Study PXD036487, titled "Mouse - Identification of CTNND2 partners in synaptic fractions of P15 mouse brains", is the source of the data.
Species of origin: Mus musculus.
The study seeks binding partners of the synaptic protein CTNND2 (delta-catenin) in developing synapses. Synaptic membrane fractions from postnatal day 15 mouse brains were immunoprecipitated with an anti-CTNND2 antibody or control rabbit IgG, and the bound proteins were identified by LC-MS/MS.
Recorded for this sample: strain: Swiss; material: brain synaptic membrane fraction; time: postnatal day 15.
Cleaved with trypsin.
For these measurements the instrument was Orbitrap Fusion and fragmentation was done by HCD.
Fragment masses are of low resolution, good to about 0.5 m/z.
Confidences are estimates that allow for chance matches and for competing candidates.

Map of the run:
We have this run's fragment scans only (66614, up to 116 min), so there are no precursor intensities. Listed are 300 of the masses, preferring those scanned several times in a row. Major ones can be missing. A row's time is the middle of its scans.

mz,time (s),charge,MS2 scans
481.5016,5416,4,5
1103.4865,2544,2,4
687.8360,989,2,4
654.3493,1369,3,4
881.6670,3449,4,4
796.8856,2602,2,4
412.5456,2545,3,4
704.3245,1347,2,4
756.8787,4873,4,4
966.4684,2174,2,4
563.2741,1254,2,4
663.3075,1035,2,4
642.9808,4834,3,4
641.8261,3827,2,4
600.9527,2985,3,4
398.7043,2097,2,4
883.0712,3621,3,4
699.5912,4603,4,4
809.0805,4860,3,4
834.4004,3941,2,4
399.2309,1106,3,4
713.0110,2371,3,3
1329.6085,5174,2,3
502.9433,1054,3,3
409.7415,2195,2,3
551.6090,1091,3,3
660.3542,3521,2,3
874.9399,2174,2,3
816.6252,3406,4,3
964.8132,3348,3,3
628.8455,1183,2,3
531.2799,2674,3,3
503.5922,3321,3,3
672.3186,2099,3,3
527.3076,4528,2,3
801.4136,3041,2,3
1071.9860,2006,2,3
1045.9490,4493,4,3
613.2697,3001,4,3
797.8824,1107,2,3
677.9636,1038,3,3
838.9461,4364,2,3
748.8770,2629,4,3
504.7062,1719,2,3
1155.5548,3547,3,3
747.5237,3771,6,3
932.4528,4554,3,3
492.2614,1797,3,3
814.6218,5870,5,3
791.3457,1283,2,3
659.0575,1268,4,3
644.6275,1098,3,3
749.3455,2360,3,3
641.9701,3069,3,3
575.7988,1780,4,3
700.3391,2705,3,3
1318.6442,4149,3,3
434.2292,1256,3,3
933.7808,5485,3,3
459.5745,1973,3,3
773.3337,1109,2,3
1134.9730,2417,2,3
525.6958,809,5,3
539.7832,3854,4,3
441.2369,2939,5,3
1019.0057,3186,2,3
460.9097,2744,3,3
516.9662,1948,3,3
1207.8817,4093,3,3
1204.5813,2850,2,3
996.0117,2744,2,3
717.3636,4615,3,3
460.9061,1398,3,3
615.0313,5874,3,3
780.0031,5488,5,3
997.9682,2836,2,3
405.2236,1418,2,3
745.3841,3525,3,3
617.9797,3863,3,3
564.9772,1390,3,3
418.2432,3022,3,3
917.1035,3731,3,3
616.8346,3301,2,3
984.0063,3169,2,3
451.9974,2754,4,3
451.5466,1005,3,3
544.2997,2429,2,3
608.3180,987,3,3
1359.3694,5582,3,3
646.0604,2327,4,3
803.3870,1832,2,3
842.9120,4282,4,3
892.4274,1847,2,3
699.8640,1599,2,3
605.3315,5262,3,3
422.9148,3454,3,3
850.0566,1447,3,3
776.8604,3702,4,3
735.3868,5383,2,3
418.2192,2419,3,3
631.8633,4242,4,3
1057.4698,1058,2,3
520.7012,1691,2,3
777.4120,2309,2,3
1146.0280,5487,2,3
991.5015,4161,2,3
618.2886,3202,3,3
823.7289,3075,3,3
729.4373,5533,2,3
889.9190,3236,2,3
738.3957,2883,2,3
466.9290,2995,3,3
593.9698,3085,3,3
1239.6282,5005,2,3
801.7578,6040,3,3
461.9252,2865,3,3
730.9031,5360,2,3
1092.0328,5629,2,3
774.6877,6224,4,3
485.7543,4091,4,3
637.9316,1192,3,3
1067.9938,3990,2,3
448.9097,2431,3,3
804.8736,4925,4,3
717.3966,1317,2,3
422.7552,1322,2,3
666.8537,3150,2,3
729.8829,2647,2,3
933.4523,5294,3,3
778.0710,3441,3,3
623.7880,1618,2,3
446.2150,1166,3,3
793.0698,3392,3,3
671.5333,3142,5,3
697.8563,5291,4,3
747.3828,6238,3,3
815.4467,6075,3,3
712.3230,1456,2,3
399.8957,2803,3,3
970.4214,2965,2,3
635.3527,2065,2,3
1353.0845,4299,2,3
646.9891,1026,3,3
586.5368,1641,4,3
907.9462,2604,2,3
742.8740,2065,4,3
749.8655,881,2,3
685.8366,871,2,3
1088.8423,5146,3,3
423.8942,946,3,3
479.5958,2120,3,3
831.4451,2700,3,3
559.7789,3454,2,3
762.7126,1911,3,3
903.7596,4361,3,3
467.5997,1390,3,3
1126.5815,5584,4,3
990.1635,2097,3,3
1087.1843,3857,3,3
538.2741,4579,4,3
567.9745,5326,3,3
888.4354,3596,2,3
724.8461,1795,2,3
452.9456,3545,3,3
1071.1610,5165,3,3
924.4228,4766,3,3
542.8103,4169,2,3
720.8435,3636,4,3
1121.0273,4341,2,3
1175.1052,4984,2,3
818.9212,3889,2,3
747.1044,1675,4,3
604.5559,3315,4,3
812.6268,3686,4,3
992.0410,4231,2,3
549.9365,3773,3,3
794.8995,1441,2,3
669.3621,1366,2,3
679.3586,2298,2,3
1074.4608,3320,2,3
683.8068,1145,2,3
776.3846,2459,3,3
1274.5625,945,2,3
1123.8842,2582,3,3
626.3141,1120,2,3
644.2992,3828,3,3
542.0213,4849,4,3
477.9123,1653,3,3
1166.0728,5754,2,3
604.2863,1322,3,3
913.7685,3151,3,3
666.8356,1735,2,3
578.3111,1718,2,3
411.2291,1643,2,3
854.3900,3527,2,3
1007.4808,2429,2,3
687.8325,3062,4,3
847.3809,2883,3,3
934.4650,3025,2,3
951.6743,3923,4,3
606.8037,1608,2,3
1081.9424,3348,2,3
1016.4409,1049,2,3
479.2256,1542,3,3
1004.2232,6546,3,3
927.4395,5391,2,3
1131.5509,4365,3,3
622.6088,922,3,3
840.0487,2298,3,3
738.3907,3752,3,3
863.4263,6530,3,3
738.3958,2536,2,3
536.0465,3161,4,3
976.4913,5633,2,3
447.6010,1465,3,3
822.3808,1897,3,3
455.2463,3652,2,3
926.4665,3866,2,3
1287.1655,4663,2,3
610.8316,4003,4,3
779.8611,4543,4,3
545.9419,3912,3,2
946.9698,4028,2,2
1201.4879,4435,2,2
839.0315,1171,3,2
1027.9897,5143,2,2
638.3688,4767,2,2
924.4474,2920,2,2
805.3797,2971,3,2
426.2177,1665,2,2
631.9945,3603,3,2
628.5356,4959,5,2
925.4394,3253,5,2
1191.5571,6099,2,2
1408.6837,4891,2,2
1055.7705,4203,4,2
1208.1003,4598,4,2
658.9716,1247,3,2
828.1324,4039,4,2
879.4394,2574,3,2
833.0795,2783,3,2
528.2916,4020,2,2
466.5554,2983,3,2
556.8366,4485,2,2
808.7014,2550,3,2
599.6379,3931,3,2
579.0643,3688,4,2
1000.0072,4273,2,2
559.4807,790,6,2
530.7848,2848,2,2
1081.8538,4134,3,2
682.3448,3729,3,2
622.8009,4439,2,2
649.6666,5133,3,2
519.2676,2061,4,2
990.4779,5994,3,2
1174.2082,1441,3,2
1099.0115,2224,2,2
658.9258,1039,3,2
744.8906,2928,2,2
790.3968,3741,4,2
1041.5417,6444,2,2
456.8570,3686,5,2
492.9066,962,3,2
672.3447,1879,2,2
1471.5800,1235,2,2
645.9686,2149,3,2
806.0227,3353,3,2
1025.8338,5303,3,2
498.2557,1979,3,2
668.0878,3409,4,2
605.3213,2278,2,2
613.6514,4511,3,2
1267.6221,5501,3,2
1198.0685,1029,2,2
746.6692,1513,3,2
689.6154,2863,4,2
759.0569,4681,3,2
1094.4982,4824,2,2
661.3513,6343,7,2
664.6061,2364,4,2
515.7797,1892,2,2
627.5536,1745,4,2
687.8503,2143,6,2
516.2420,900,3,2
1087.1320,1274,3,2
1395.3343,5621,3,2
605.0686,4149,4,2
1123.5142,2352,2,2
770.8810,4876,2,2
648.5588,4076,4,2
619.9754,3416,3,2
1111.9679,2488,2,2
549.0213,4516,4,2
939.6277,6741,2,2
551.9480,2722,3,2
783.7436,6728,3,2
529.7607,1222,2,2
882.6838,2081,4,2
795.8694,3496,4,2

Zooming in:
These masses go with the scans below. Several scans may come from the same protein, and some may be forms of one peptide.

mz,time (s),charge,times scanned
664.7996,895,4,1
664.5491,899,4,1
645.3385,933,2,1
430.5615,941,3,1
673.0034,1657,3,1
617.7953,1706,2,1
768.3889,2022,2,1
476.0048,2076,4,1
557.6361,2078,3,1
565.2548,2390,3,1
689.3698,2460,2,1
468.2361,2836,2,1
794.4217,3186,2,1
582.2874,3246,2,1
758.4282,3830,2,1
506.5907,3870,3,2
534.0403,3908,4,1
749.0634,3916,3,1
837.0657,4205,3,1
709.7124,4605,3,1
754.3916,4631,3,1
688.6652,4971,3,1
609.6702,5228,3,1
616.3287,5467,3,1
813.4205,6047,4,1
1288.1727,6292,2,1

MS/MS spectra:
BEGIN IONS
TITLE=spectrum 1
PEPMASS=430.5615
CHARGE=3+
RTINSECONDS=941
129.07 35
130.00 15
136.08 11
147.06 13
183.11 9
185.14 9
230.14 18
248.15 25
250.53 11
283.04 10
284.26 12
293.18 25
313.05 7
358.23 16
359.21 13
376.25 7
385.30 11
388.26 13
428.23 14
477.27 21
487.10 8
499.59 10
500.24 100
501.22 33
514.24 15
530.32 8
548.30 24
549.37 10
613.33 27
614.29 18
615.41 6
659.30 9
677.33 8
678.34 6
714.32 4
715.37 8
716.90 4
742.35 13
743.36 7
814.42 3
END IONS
Fragment annotation:
m/z 129.07: y1-H2O
m/z 136.08: b2²⁺
m/z 147.06: y1
m/z 230.14: y2-H2O
m/z 248.15: y2
m/z 250.53: b4²⁺
m/z 358.23: y3-H2O
m/z 376.25: y3
m/z 385.30: b3
m/z 477.27: y4
m/z 500.24: b4
m/z 501.22: b4+i
m/z 530.32: y5-H2O
m/z 548.30: y5
m/z 549.37: y5+i
m/z 613.33: b5
m/z 659.30: y6-H2O
m/z 677.33: y6
m/z 742.35: b6
m/z 743.36: b6+i
Call: IRDDLEATQTK - confident
Protein: A-kinase anchor protein 9 (Akap9, Q70FJ1)

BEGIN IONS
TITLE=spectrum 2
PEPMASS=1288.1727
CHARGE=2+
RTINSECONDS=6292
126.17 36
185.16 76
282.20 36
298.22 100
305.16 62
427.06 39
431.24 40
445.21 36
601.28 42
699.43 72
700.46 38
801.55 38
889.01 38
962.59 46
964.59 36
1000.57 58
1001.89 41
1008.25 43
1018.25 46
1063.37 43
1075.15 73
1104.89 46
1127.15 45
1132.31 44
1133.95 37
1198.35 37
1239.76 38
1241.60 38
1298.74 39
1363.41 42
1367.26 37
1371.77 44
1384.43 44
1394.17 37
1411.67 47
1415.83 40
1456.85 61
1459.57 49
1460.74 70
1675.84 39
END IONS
Fragment annotation:
m/z 185.16: b2
m/z 298.22: b3
m/z 305.16: y3
m/z 601.28: b6
m/z 699.43: y7
m/z 700.46: y7+i
m/z 801.55: b8
m/z 1459.57: y14
m/z 1675.84: y16
Call: ALIVFGAEVDTPNDFGETPALIASK - fairly confident
Protein: 85/88 kDa calcium-independent phospholipase A2 (Pla2g6, P97819)

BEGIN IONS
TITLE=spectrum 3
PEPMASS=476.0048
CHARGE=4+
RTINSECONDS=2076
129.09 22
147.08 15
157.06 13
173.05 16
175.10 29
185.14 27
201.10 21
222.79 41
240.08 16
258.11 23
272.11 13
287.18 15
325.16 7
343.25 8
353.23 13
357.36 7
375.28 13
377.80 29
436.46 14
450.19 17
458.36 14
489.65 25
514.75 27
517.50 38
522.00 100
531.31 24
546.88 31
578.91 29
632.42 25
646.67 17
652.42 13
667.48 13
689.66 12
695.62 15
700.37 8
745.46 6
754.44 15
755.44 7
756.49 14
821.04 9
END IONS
Fragment annotation:
m/z 129.09: b2²⁺ or y1-H2O
m/z 147.08: y1
m/z 240.08: b2-NH3
m/z 258.11: y2-H2O
m/z 357.36: y3-H2O
m/z 375.28: y3
m/z 450.19: b7²⁺
m/z 514.75: b8²⁺
m/z 531.31: y5
m/z 578.91: b9²⁺
m/z 632.42: y6
m/z 745.46: y7
Call: KQREEEVEQLTGVVEK - confident
Protein: A-kinase anchor protein 9 (Akap9, Q70FJ1)

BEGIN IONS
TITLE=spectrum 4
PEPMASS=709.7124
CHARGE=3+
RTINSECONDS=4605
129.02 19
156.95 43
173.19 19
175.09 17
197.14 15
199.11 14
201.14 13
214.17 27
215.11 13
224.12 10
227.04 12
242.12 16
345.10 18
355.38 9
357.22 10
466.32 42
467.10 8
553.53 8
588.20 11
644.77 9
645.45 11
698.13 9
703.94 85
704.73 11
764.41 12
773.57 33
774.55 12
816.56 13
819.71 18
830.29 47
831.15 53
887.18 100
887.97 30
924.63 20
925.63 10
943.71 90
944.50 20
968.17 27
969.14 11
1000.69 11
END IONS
Fragment annotation:
m/z 175.09: y1
m/z 214.17: a2
m/z 224.12: b2-H2O
m/z 242.12: b2
m/z 355.38: b3
m/z 466.32: y7²⁺
m/z 588.20: y9²⁺
m/z 644.77: y10²⁺
m/z 703.94: p-H2O³⁺
m/z 764.41: y12-H2O²⁺
m/z 773.57: y12²⁺
m/z 830.29: y13²⁺
m/z 887.18: y14²⁺
m/z 943.71: y15²⁺
m/z 968.17: b16-H2O²⁺
Call: QLILNEQLEDMRQELVR - confident
Protein: A-kinase anchor protein 9 (Akap9, Q70FJ1)

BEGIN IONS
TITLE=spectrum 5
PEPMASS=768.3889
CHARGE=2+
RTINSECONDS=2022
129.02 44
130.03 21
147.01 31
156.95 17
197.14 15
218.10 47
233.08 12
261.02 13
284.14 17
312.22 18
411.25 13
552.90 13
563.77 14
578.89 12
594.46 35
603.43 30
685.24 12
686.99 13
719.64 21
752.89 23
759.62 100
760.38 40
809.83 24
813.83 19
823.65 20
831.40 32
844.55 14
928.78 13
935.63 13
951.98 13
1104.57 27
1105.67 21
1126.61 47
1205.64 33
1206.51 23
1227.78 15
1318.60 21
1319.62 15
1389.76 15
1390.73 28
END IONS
Fragment annotation:
m/z 129.02: y1-H2O
m/z 147.01: y1
m/z 218.10: y2
m/z 603.43: b9²⁺
m/z 759.62: p-H2O²⁺
m/z 831.40: y7
m/z 1205.64: b9
m/z 1206.51: b9+i
m/z 1318.60: b10
m/z 1319.62: b10+i
m/z 1389.76: b11 or y11-H2O
m/z 1390.73: y11-NH3
Call: QYQERLEEEIAK - fairly confident
Protein: A-kinase anchor protein 9 (Akap9, Q70FJ1)

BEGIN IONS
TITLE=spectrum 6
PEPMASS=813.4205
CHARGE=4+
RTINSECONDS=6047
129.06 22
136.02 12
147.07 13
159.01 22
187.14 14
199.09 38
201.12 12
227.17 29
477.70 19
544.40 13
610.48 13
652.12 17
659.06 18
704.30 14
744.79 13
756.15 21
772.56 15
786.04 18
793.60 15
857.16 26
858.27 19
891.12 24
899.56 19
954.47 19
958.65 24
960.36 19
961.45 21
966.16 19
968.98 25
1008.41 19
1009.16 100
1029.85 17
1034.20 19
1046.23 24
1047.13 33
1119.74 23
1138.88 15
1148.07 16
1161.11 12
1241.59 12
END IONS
Fragment annotation:
m/z 129.06: y1-H2O
m/z 147.07: y1
m/z 199.09: a2
m/z 227.17: b2
m/z 544.40: y5
m/z 756.15: y13²⁺
m/z 857.16: y15²⁺
m/z 899.56: y8
m/z 1029.85: y18²⁺
m/z 1046.23: y27³⁺
m/z 1119.74: b19²⁺
m/z 1138.88: y20²⁺
Call: LLSEERFVSMETDSDEKQLLNQILNAVK via the M+1 peak - fairly confident
Protein: Brefeldin A-inhibited guanine nucleotide-exchange protein 3 (Arfgef3, Q3UGY8)

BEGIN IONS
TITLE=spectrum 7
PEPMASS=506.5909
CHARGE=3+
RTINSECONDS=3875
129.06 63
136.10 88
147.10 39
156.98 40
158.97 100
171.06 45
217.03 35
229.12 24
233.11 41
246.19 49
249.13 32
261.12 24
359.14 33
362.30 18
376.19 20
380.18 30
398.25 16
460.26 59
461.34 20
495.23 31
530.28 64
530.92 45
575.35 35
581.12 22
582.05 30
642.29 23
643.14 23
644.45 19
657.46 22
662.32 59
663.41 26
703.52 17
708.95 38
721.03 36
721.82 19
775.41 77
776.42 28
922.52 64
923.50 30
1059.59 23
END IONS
Fragment annotation:
m/z 217.03: b2
m/z 229.12: y2-NH3
m/z 246.19: y2
m/z 359.14: y3
m/z 460.26: y4
m/z 461.34: y4+i
m/z 530.28: y9²⁺
m/z 575.35: y5
m/z 642.29: y11-H2O²⁺
m/z 662.32: y6
m/z 663.41: y6+i
m/z 708.95: y12²⁺
m/z 775.41: y7
m/z 776.42: y7+i
m/z 922.52: y8
m/z 923.50: y8+i
m/z 1059.59: y9
Call: TDEIHFLSDTLAR - confident
Protein: A-kinase anchor protein 9 (Akap9, Q70FJ1)

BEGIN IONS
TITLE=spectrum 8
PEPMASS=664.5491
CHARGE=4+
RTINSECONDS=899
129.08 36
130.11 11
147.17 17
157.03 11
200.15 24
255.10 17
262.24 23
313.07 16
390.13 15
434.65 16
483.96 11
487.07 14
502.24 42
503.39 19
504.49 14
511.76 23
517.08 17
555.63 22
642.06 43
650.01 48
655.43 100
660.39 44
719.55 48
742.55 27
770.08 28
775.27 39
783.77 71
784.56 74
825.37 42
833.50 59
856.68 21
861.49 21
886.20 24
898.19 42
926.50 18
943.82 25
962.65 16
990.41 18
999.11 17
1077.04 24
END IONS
Fragment annotation:
m/z 129.08: y1-H2O
m/z 147.17: y1
m/z 157.03: b3²⁺
m/z 262.24: y2
m/z 390.13: y3
m/z 642.06: b17³⁺ or b6
m/z 655.43: b12²⁺
m/z 660.39: p-H2O⁴⁺
m/z 719.55: b13²⁺
m/z 783.77: b14²⁺
m/z 833.50: b15²⁺
m/z 861.49: y7
m/z 886.20: y15²⁺
m/z 898.19: b16²⁺
m/z 943.82: y16²⁺
m/z 962.65: b17²⁺
m/z 990.41: y8
m/z 1077.04: b19²⁺
Call: HSSTQTQDGHDDQEVEEQTLKDK - confident
Protein: A-kinase anchor protein 9 (Akap9, Q70FJ1)

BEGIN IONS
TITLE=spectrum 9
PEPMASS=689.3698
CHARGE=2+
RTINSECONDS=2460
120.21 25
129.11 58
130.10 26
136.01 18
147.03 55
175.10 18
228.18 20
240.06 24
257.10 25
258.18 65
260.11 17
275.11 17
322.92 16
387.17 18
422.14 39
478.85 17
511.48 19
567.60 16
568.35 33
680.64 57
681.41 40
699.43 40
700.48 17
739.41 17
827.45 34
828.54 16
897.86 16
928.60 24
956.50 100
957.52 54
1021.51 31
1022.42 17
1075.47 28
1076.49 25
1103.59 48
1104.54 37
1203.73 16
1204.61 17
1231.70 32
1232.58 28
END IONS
Fragment annotation:
m/z 120.21: immonium F
m/z 129.11: a1 or y1-H2O
m/z 147.03: y1
m/z 257.10: y2-H2O
m/z 258.18: y2-NH3
m/z 275.11: y2
m/z 422.14: y3
m/z 478.85: b8²⁺
m/z 568.35: b5
m/z 680.64: p-H2O²⁺
m/z 699.43: b6
m/z 700.48: b6+i
m/z 827.45: b7
m/z 828.54: b7+i
m/z 956.50: b8
m/z 957.52: b8+i
m/z 1103.59: b9
m/z 1104.54: b9+i
m/z 1204.61: y10-NH3
m/z 1231.70: b10
m/z 1232.58: b10+i
Call: RLQGLMQEFQK - confident
Protein: A-kinase anchor protein 9 (Akap9, Q70FJ1)

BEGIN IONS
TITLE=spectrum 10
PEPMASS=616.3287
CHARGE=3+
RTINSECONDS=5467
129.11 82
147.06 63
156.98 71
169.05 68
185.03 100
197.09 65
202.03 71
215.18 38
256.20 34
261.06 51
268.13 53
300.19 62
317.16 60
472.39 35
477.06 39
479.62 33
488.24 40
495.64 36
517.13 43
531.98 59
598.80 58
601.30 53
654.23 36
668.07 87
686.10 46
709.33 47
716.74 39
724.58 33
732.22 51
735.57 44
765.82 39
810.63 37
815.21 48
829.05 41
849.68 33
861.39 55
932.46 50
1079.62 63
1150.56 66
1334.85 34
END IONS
Fragment annotation:
m/z 147.06: y1
m/z 185.03: b2-NH3
m/z 202.03: b2
m/z 261.06: y2
m/z 317.16: b3
m/z 488.24: y4
m/z 601.30: y5
m/z 668.07: y12²⁺
m/z 765.82: y14²⁺
m/z 861.39: y7
m/z 932.46: y8
m/z 1079.62: y9
m/z 1150.56: y10
Call: SNDPVALAFAEMLKVNK - confident
Protein: Tropomodulin-2 (Tmod2, Q9JKK7)

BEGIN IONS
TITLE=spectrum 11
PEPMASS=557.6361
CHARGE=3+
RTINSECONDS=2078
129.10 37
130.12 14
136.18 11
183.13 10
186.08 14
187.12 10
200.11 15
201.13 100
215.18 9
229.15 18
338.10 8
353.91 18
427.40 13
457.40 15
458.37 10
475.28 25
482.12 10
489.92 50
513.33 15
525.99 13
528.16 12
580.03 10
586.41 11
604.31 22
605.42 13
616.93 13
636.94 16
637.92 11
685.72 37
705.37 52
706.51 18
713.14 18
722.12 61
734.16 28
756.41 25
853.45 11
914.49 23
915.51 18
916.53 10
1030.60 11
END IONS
Fragment annotation:
m/z 129.10: y1-H2O
m/z 201.13: a2
m/z 229.15: b2
m/z 427.40: b8²⁺
m/z 475.28: y4
m/z 513.33: b5
m/z 580.03: y10²⁺
m/z 586.41: y5-H2O
m/z 604.31: y5
m/z 705.37: y6
m/z 706.51: y6+i
m/z 722.12: y13²⁺
m/z 756.41: b7
m/z 853.45: b8
m/z 1030.60: y9
Call: DLGQVKDPLTEAKEK - confident
Protein: A-kinase anchor protein 9 (Akap9, Q70FJ1)

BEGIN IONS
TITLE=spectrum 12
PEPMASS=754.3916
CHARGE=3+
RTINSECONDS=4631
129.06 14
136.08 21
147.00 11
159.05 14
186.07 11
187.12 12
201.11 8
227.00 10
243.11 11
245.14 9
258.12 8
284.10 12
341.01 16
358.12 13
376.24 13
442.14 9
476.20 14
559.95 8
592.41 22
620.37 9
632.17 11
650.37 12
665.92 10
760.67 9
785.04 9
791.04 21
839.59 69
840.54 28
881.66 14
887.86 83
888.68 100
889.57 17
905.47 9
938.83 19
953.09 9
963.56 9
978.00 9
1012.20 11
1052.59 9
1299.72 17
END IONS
Fragment annotation:
m/z 129.06: y1-H2O
m/z 147.00: y1
m/z 227.00: b2-H2O
m/z 245.14: b2
m/z 258.12: y2-NH3
m/z 284.10: b3-H2O
m/z 592.41: y16³⁺
m/z 650.37: y11²⁺
m/z 791.04: y14²⁺
m/z 839.59: y15²⁺
m/z 887.86: y16²⁺
m/z 1299.72: y11
Call: EDGGQPPPALPSEDLLKELQK - fairly confident
Protein: A-kinase anchor protein 9 (Akap9, Q70FJ1)

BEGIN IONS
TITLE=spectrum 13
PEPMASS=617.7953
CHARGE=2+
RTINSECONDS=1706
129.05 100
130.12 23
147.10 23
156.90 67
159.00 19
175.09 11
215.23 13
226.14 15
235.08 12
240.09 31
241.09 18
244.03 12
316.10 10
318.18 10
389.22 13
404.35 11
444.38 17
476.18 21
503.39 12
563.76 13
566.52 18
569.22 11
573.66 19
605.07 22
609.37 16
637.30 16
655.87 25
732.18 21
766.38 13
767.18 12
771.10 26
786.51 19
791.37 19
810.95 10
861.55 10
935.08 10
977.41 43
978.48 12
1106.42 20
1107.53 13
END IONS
Fragment annotation:
m/z 129.05: y1-H2O
m/z 147.10: y1
m/z 159.00: immonium W
m/z 240.09: b2-H2O
m/z 244.03: y2-NH3
m/z 318.18: y3
m/z 389.22: y4
m/z 476.18: y5
m/z 791.37: y7
m/z 977.41: y8
m/z 978.48: y8+i
m/z 1106.42: y9
m/z 1107.53: y9+i
Call: KEWWESAGNK - confident
Protein: Brefeldin A-inhibited guanine nucleotide-exchange protein 3 (Arfgef3, Q3UGY8)

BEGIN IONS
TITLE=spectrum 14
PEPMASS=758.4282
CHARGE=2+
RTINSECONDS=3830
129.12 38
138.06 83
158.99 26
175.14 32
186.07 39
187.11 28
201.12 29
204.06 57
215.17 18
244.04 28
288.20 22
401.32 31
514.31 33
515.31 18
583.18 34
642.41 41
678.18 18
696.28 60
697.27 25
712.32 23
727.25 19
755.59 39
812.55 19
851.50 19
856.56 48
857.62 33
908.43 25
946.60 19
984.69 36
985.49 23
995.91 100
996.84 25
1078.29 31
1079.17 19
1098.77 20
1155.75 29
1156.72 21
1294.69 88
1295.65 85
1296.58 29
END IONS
Fragment annotation:
m/z 158.99: a2
m/z 175.14: y1
m/z 187.11: b2
m/z 288.20: y2
m/z 401.32: y3
m/z 514.31: y4
m/z 642.41: y5
m/z 755.59: y6
m/z 856.56: y7
m/z 857.62: y7+i
m/z 984.69: y8
m/z 1098.77: y9
m/z 1155.75: y10
m/z 1156.72: y10+i
Call: VSSSGNQTLQILLR - confident
Protein: A-kinase anchor protein 9 (Akap9, Q70FJ1)

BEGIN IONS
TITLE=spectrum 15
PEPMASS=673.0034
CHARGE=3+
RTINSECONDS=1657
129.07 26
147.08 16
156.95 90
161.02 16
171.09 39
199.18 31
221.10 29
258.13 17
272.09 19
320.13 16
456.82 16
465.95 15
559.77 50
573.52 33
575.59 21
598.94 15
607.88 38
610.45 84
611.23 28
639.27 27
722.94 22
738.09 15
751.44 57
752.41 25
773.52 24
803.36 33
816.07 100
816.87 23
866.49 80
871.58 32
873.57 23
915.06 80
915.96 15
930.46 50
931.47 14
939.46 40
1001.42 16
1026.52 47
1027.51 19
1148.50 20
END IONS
Fragment annotation:
m/z 171.09: b2-H2O
m/z 258.13: a3
m/z 465.95: y7²⁺
m/z 573.52: y9²⁺
m/z 610.45: y16³⁺
m/z 722.94: y12²⁺
m/z 751.44: y13²⁺
m/z 816.07: y14²⁺
m/z 866.49: y15²⁺
m/z 915.06: y16²⁺
m/z 930.46: y7
m/z 931.47: y7+i
Call: TSPTEGLADNTNDLEKRR - fairly confident
Protein: Calcium-transporting ATPase (Atp2b3, Q0VF55)

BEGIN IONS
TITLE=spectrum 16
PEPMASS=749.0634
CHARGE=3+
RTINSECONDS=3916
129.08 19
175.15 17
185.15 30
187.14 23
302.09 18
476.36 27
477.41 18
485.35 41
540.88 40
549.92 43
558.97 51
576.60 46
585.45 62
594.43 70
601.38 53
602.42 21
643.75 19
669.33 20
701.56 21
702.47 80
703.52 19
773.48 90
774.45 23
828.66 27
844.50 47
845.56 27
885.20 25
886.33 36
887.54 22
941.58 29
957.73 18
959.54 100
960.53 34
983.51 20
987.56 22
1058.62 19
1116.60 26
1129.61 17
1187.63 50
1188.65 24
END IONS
Fragment annotation:
m/z 175.15: y1
m/z 601.38: y17³⁺
m/z 701.56: y13²⁺
m/z 844.50: b7
m/z 845.56: b7+i
m/z 957.73: b8
Call: KEWLVGMLGAESTKLNNQAR - tentative
Protein: DNA topoisomerase 2-beta (Top2b, Q64511), if the peptide is right

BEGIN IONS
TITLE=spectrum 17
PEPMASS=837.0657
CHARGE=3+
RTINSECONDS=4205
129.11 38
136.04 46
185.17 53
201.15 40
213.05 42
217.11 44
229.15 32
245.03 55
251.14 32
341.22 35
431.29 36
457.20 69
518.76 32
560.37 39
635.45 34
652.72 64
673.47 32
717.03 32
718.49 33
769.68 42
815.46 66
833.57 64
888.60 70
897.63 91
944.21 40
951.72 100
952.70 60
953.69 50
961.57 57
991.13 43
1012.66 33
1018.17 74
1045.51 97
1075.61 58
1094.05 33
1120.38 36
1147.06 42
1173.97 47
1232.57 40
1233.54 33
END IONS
Fragment annotation:
m/z 136.04: immonium Y
m/z 431.29: y3
m/z 560.37: y4
m/z 673.47: y5
m/z 769.68: y12²⁺
m/z 833.57: y13²⁺
m/z 897.63: y14²⁺
m/z 961.57: y15²⁺
m/z 1018.17: y16²⁺
m/z 1045.51: y8
m/z 1075.61: y17²⁺ or b9
Call: ETEDLQQQCLYLNEEIEKQR - confident
Protein: A-kinase anchor protein 9 (Akap9, Q70FJ1)

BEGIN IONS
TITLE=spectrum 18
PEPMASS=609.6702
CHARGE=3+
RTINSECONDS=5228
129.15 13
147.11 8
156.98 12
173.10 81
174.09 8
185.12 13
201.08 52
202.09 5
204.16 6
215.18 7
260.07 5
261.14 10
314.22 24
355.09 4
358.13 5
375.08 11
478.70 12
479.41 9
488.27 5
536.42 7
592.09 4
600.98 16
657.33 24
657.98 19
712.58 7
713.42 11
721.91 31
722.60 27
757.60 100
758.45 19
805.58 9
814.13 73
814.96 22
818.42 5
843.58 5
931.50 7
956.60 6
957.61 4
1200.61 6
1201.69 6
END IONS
Fragment annotation:
m/z 129.15: y1-H2O
m/z 147.11: y1
m/z 173.10: a2
m/z 201.08: b2
m/z 204.16: y2
m/z 261.14: y3
m/z 314.22: b3
m/z 375.08: y4
m/z 478.70: y9²⁺
m/z 488.27: y5
m/z 536.42: y10²⁺
m/z 600.98: y11²⁺
m/z 657.33: y12²⁺
m/z 721.91: y13²⁺
m/z 757.60: y14²⁺
m/z 814.13: y15²⁺
m/z 843.58: y8
m/z 956.60: y9
m/z 957.61: y9+i
m/z 1200.61: y11
Call: SLLAEIEDLRAQINGGK - confident
Protein: A-kinase anchor protein 9 (Akap9, Q70FJ1)

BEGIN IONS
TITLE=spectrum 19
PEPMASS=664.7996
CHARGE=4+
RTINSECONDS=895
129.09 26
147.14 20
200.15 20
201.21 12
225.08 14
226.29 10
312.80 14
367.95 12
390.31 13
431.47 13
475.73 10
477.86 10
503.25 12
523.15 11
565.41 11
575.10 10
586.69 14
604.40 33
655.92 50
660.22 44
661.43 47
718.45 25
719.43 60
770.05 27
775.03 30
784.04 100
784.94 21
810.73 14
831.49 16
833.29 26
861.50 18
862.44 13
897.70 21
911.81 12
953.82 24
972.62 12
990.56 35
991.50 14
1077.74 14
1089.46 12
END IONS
Fragment annotation:
m/z 129.09: y1-H2O
m/z 147.14: y1
m/z 225.08: b2
m/z 390.31: y3
m/z 431.47: y7²⁺ or b12-H2O³⁺
m/z 503.25: y4
m/z 523.15: b5-H2O or b14³⁺
m/z 604.40: y5
m/z 660.22: p-H2O⁴⁺
m/z 718.45: b19³⁺
m/z 719.43: b13²⁺
m/z 775.03: b14-H2O²⁺
m/z 784.04: b14²⁺
m/z 833.29: b15²⁺
m/z 861.50: y7
m/z 990.56: y8
m/z 991.50: y8+i
m/z 1089.46: y9
Call: HSSTQTQDGHDDQEVEEQTLKDK via the M+1 peak - fairly confident
Protein: A-kinase anchor protein 9 (Akap9, Q70FJ1)

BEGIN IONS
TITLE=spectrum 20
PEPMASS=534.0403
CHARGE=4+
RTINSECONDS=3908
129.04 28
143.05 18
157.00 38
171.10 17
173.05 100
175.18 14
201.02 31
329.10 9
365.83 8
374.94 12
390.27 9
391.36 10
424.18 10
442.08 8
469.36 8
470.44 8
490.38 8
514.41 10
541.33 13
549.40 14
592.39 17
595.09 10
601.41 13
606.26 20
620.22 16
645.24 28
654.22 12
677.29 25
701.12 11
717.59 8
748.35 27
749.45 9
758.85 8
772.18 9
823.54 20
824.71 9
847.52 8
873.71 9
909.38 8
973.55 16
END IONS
Fragment annotation:
m/z 129.04: y1-H2O
m/z 173.05: a2
m/z 201.02: b2
m/z 365.83: y7-H2O²⁺
m/z 374.94: y7²⁺
m/z 390.27: y3
m/z 549.40: y15³⁺
m/z 606.26: y5
m/z 645.24: y18³⁺ or y12²⁺
m/z 677.29: y6
m/z 748.35: y7
m/z 749.45: y7+i
m/z 758.85: y14²⁺
m/z 823.54: y15²⁺
m/z 847.52: y8
m/z 973.55: b9
Call: SLSTVEDLKAEIVAASESRK - confident
Protein: A-kinase anchor protein 9 (Akap9, Q70FJ1)

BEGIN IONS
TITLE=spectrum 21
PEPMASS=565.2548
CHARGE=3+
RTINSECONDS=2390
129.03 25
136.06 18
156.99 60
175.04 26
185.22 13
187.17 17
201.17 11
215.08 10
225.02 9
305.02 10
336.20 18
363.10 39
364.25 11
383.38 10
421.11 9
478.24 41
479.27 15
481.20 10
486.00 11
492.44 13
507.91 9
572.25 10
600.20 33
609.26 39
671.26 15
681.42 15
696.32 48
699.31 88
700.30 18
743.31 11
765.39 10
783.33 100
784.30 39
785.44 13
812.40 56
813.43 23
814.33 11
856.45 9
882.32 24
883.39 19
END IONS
Fragment annotation:
m/z 175.04: y1
m/z 363.10: y3
m/z 364.25: y3+i
m/z 478.24: y4
m/z 479.27: y4+i
m/z 572.25: a5
m/z 600.20: b5
m/z 609.26: y5
m/z 671.26: a6
m/z 696.32: y6
m/z 699.31: b6
m/z 700.30: b6+i
m/z 783.33: y7
m/z 784.30: y7+i
m/z 812.40: b7
m/z 813.43: b7+i
m/z 882.32: y8
Call: SMHDEVLVSSMDTSR - confident
Protein: A-kinase anchor protein 9 (Akap9, Q70FJ1)

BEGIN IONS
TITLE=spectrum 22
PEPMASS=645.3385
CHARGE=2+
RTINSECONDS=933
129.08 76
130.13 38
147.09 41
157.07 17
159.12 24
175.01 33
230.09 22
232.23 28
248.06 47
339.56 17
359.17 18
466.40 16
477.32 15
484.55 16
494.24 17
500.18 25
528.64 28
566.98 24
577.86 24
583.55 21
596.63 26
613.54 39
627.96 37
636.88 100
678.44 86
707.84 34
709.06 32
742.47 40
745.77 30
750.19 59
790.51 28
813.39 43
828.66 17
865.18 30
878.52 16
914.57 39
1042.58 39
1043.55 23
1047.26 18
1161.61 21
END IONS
Same neutral mass as scan 1, at another charge and at about the same time. Shared peaks include scan 1's b4, b5, b6, y1, y2 and y4.
Fragment annotation:
m/z 129.08: y1-H2O
m/z 147.09: y1
m/z 230.09: y2-H2O
m/z 248.06: y2
m/z 339.56: y6²⁺
m/z 359.17: y3-NH3
m/z 477.32: y4
m/z 500.18: b4
m/z 613.54: b5
m/z 742.47: b6
m/z 790.51: y7
m/z 813.39: b7
m/z 914.57: b8
m/z 1042.58: b9
m/z 1043.55: b9+i
Call: IRDDLEATQTK - confident
Protein: A-kinase anchor protein 9 (Akap9, Q70FJ1)

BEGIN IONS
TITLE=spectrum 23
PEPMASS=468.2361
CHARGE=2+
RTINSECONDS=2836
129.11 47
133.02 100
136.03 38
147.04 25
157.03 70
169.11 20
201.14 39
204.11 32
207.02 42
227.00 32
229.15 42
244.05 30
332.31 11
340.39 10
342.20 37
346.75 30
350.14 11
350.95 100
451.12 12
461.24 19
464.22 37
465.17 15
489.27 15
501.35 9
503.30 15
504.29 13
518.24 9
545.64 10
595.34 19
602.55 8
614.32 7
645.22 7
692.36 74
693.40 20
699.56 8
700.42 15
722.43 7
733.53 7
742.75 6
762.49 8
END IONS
Fragment annotation:
m/z 129.11: y1-H2O
m/z 147.04: y1
m/z 204.11: y2
m/z 227.00: b2-NH3
m/z 244.05: b2
m/z 346.75: y6²⁺
m/z 464.22: y4
m/z 465.17: y4+i
m/z 595.34: y5
m/z 692.36: y6
m/z 693.40: y6+i
Call: DQPMLFGK - confident
Protein: A-kinase anchor protein 9 (Akap9, Q70FJ1)

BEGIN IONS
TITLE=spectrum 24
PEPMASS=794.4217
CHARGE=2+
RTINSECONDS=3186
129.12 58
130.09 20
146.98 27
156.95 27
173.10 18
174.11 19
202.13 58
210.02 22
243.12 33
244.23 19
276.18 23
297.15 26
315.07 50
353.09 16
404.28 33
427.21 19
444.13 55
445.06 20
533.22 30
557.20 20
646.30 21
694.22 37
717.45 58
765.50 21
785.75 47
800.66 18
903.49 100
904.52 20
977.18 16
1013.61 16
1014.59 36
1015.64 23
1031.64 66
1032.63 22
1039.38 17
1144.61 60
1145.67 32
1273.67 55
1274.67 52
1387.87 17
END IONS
Fragment annotation:
m/z 129.12: y1-H2O
m/z 146.98: y1
m/z 174.11: a2
m/z 202.13: b2
m/z 276.18: y2
m/z 297.15: b3-H2O
m/z 315.07: b3
m/z 404.28: y3
m/z 427.21: b4-NH3
m/z 444.13: b4
m/z 445.06: b4+i
m/z 533.22: y4
m/z 557.20: b5
m/z 646.30: y5
m/z 694.22: y11²⁺
m/z 717.45: y6
m/z 785.75: p-H2O²⁺
m/z 903.49: y7
m/z 904.52: y7+i
m/z 1013.61: y8-H2O
m/z 1031.64: y8
m/z 1032.63: y8+i
m/z 1144.61: y9
m/z 1145.67: y9+i
m/z 1273.67: y10
m/z 1274.67: y10+i
Call: NSLELQWALEKEK - confident
Protein: A-kinase anchor protein 9 (Akap9, Q70FJ1)

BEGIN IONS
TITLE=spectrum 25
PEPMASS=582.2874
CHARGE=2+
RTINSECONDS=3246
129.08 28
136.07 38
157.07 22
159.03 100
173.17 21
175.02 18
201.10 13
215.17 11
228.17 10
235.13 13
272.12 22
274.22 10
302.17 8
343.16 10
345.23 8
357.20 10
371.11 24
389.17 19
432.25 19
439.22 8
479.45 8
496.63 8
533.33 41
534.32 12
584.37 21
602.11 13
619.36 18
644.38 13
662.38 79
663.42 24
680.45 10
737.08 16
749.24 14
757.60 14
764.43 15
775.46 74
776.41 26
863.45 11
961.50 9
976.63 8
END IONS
Fragment annotation:
m/z 157.07: y1-H2O
m/z 159.03: immonium W
m/z 175.02: a2 or y1
m/z 274.22: y2
m/z 345.23: y3
m/z 371.11: b3-H2O
m/z 389.17: b3
m/z 432.25: y4
m/z 533.33: y5
m/z 534.32: y5+i
m/z 644.38: y6-H2O
m/z 662.38: y6
m/z 663.42: y6+i
m/z 775.46: y7
m/z 776.41: y7+i
m/z 961.50: y8
Call: DSWLETSAVR - confident
Protein: A-kinase anchor protein 9 (Akap9, Q70FJ1)

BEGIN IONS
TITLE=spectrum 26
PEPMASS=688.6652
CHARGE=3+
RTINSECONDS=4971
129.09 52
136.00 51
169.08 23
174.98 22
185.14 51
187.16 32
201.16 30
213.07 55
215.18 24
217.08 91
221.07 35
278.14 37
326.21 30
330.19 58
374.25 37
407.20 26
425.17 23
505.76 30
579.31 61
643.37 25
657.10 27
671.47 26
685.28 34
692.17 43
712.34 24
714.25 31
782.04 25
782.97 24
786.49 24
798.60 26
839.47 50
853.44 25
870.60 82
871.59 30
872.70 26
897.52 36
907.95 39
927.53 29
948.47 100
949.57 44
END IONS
Fragment annotation:
m/z 136.00: immonium Y
m/z 213.07: b4²⁺
m/z 278.14: y2
m/z 326.21: b3
m/z 407.20: b4-H2O
m/z 425.17: b4
m/z 505.76: b9²⁺
m/z 579.31: y5
m/z 685.28: b6
m/z 839.47: y7
m/z 897.52: b8
Call: SHTVPYPDITNFLSVDCR - confident
Protein: Brefeldin A-inhibited guanine nucleotide-exchange protein 3 (Arfgef3, Q3UGY8)

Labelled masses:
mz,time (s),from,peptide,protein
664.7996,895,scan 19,HSSTQTQDGHDDQEVEEQTLKDK via the M+1 peak,Akap9
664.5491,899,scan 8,HSSTQTQDGHDDQEVEEQTLKDK,Akap9
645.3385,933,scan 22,IRDDLEATQTK,Akap9
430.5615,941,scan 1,IRDDLEATQTK,Akap9
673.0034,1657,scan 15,TSPTEGLADNTNDLEKRR,Atp2b3
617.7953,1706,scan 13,KEWWESAGNK,Arfgef3
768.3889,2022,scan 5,QYQERLEEEIAK,Akap9
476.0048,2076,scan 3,KQREEEVEQLTGVVEK,Akap9
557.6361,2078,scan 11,DLGQVKDPLTEAKEK,Akap9
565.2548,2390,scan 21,SMHDEVLVSSMDTSR,Akap9
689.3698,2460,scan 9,RLQGLMQEFQK,Akap9
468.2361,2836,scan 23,DQPMLFGK,Akap9
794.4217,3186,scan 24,NSLELQWALEKEK,Akap9
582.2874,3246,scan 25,DSWLETSAVR,Akap9
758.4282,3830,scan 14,VSSSGNQTLQILLR,Akap9
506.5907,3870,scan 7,TDEIHFLSDTLAR,Akap9
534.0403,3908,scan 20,SLSTVEDLKAEIVAASESRK,Akap9
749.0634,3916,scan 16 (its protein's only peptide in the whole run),KEWLVGMLGAESTKLNNQAR (only a guess),"Top2b, if the peptide is right (rests on one peptide)"
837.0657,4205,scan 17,ETEDLQQQCLYLNEEIEKQR,Akap9
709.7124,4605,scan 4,QLILNEQLEDMRQELVR,Akap9
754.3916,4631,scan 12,EDGGQPPPALPSEDLLKELQK,Akap9
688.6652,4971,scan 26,SHTVPYPDITNFLSVDCR,Arfgef3
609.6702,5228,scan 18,SLLAEIEDLRAQINGGK,Akap9
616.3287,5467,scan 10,SNDPVALAFAEMLKVNK,Tmod2
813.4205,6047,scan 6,LLSEERFVSMETDSDEKQLLNQILNAVK via the M+1 peak,Arfgef3
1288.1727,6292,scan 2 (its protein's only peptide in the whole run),ALIVFGAEVDTPNDFGETPALIASK,Pla2g6 (rests on one peptide)

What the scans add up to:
- Scans 1, 3, 4, 5, 7, 8, 9, 11, 12, 14, 17, 18, 19, 20, 21, 22, 23, 24 and 25: 17 peptides of A-kinase anchor protein 9 (Akap9, Q70FJ1). These scans cover residues 390-399, 543-562, 807-826, 853-863, 1397-1408, 1526-1557, 1641-1663, 2235-2242, 2303-2318, 2635-2649, 2691-2704, 2982-2998, 3091-3103, 3107-3119, 3221-3241 and 3326-3336 of its 3797 residues.
- Scans 6, 13 and 26: 3 peptides of Brefeldin A-inhibited guanine nucleotide-exchange protein 3 (Arfgef3, Q3UGY8). These scans cover residues 75-102, 562-579 and 1996-2005 of its 2170 residues.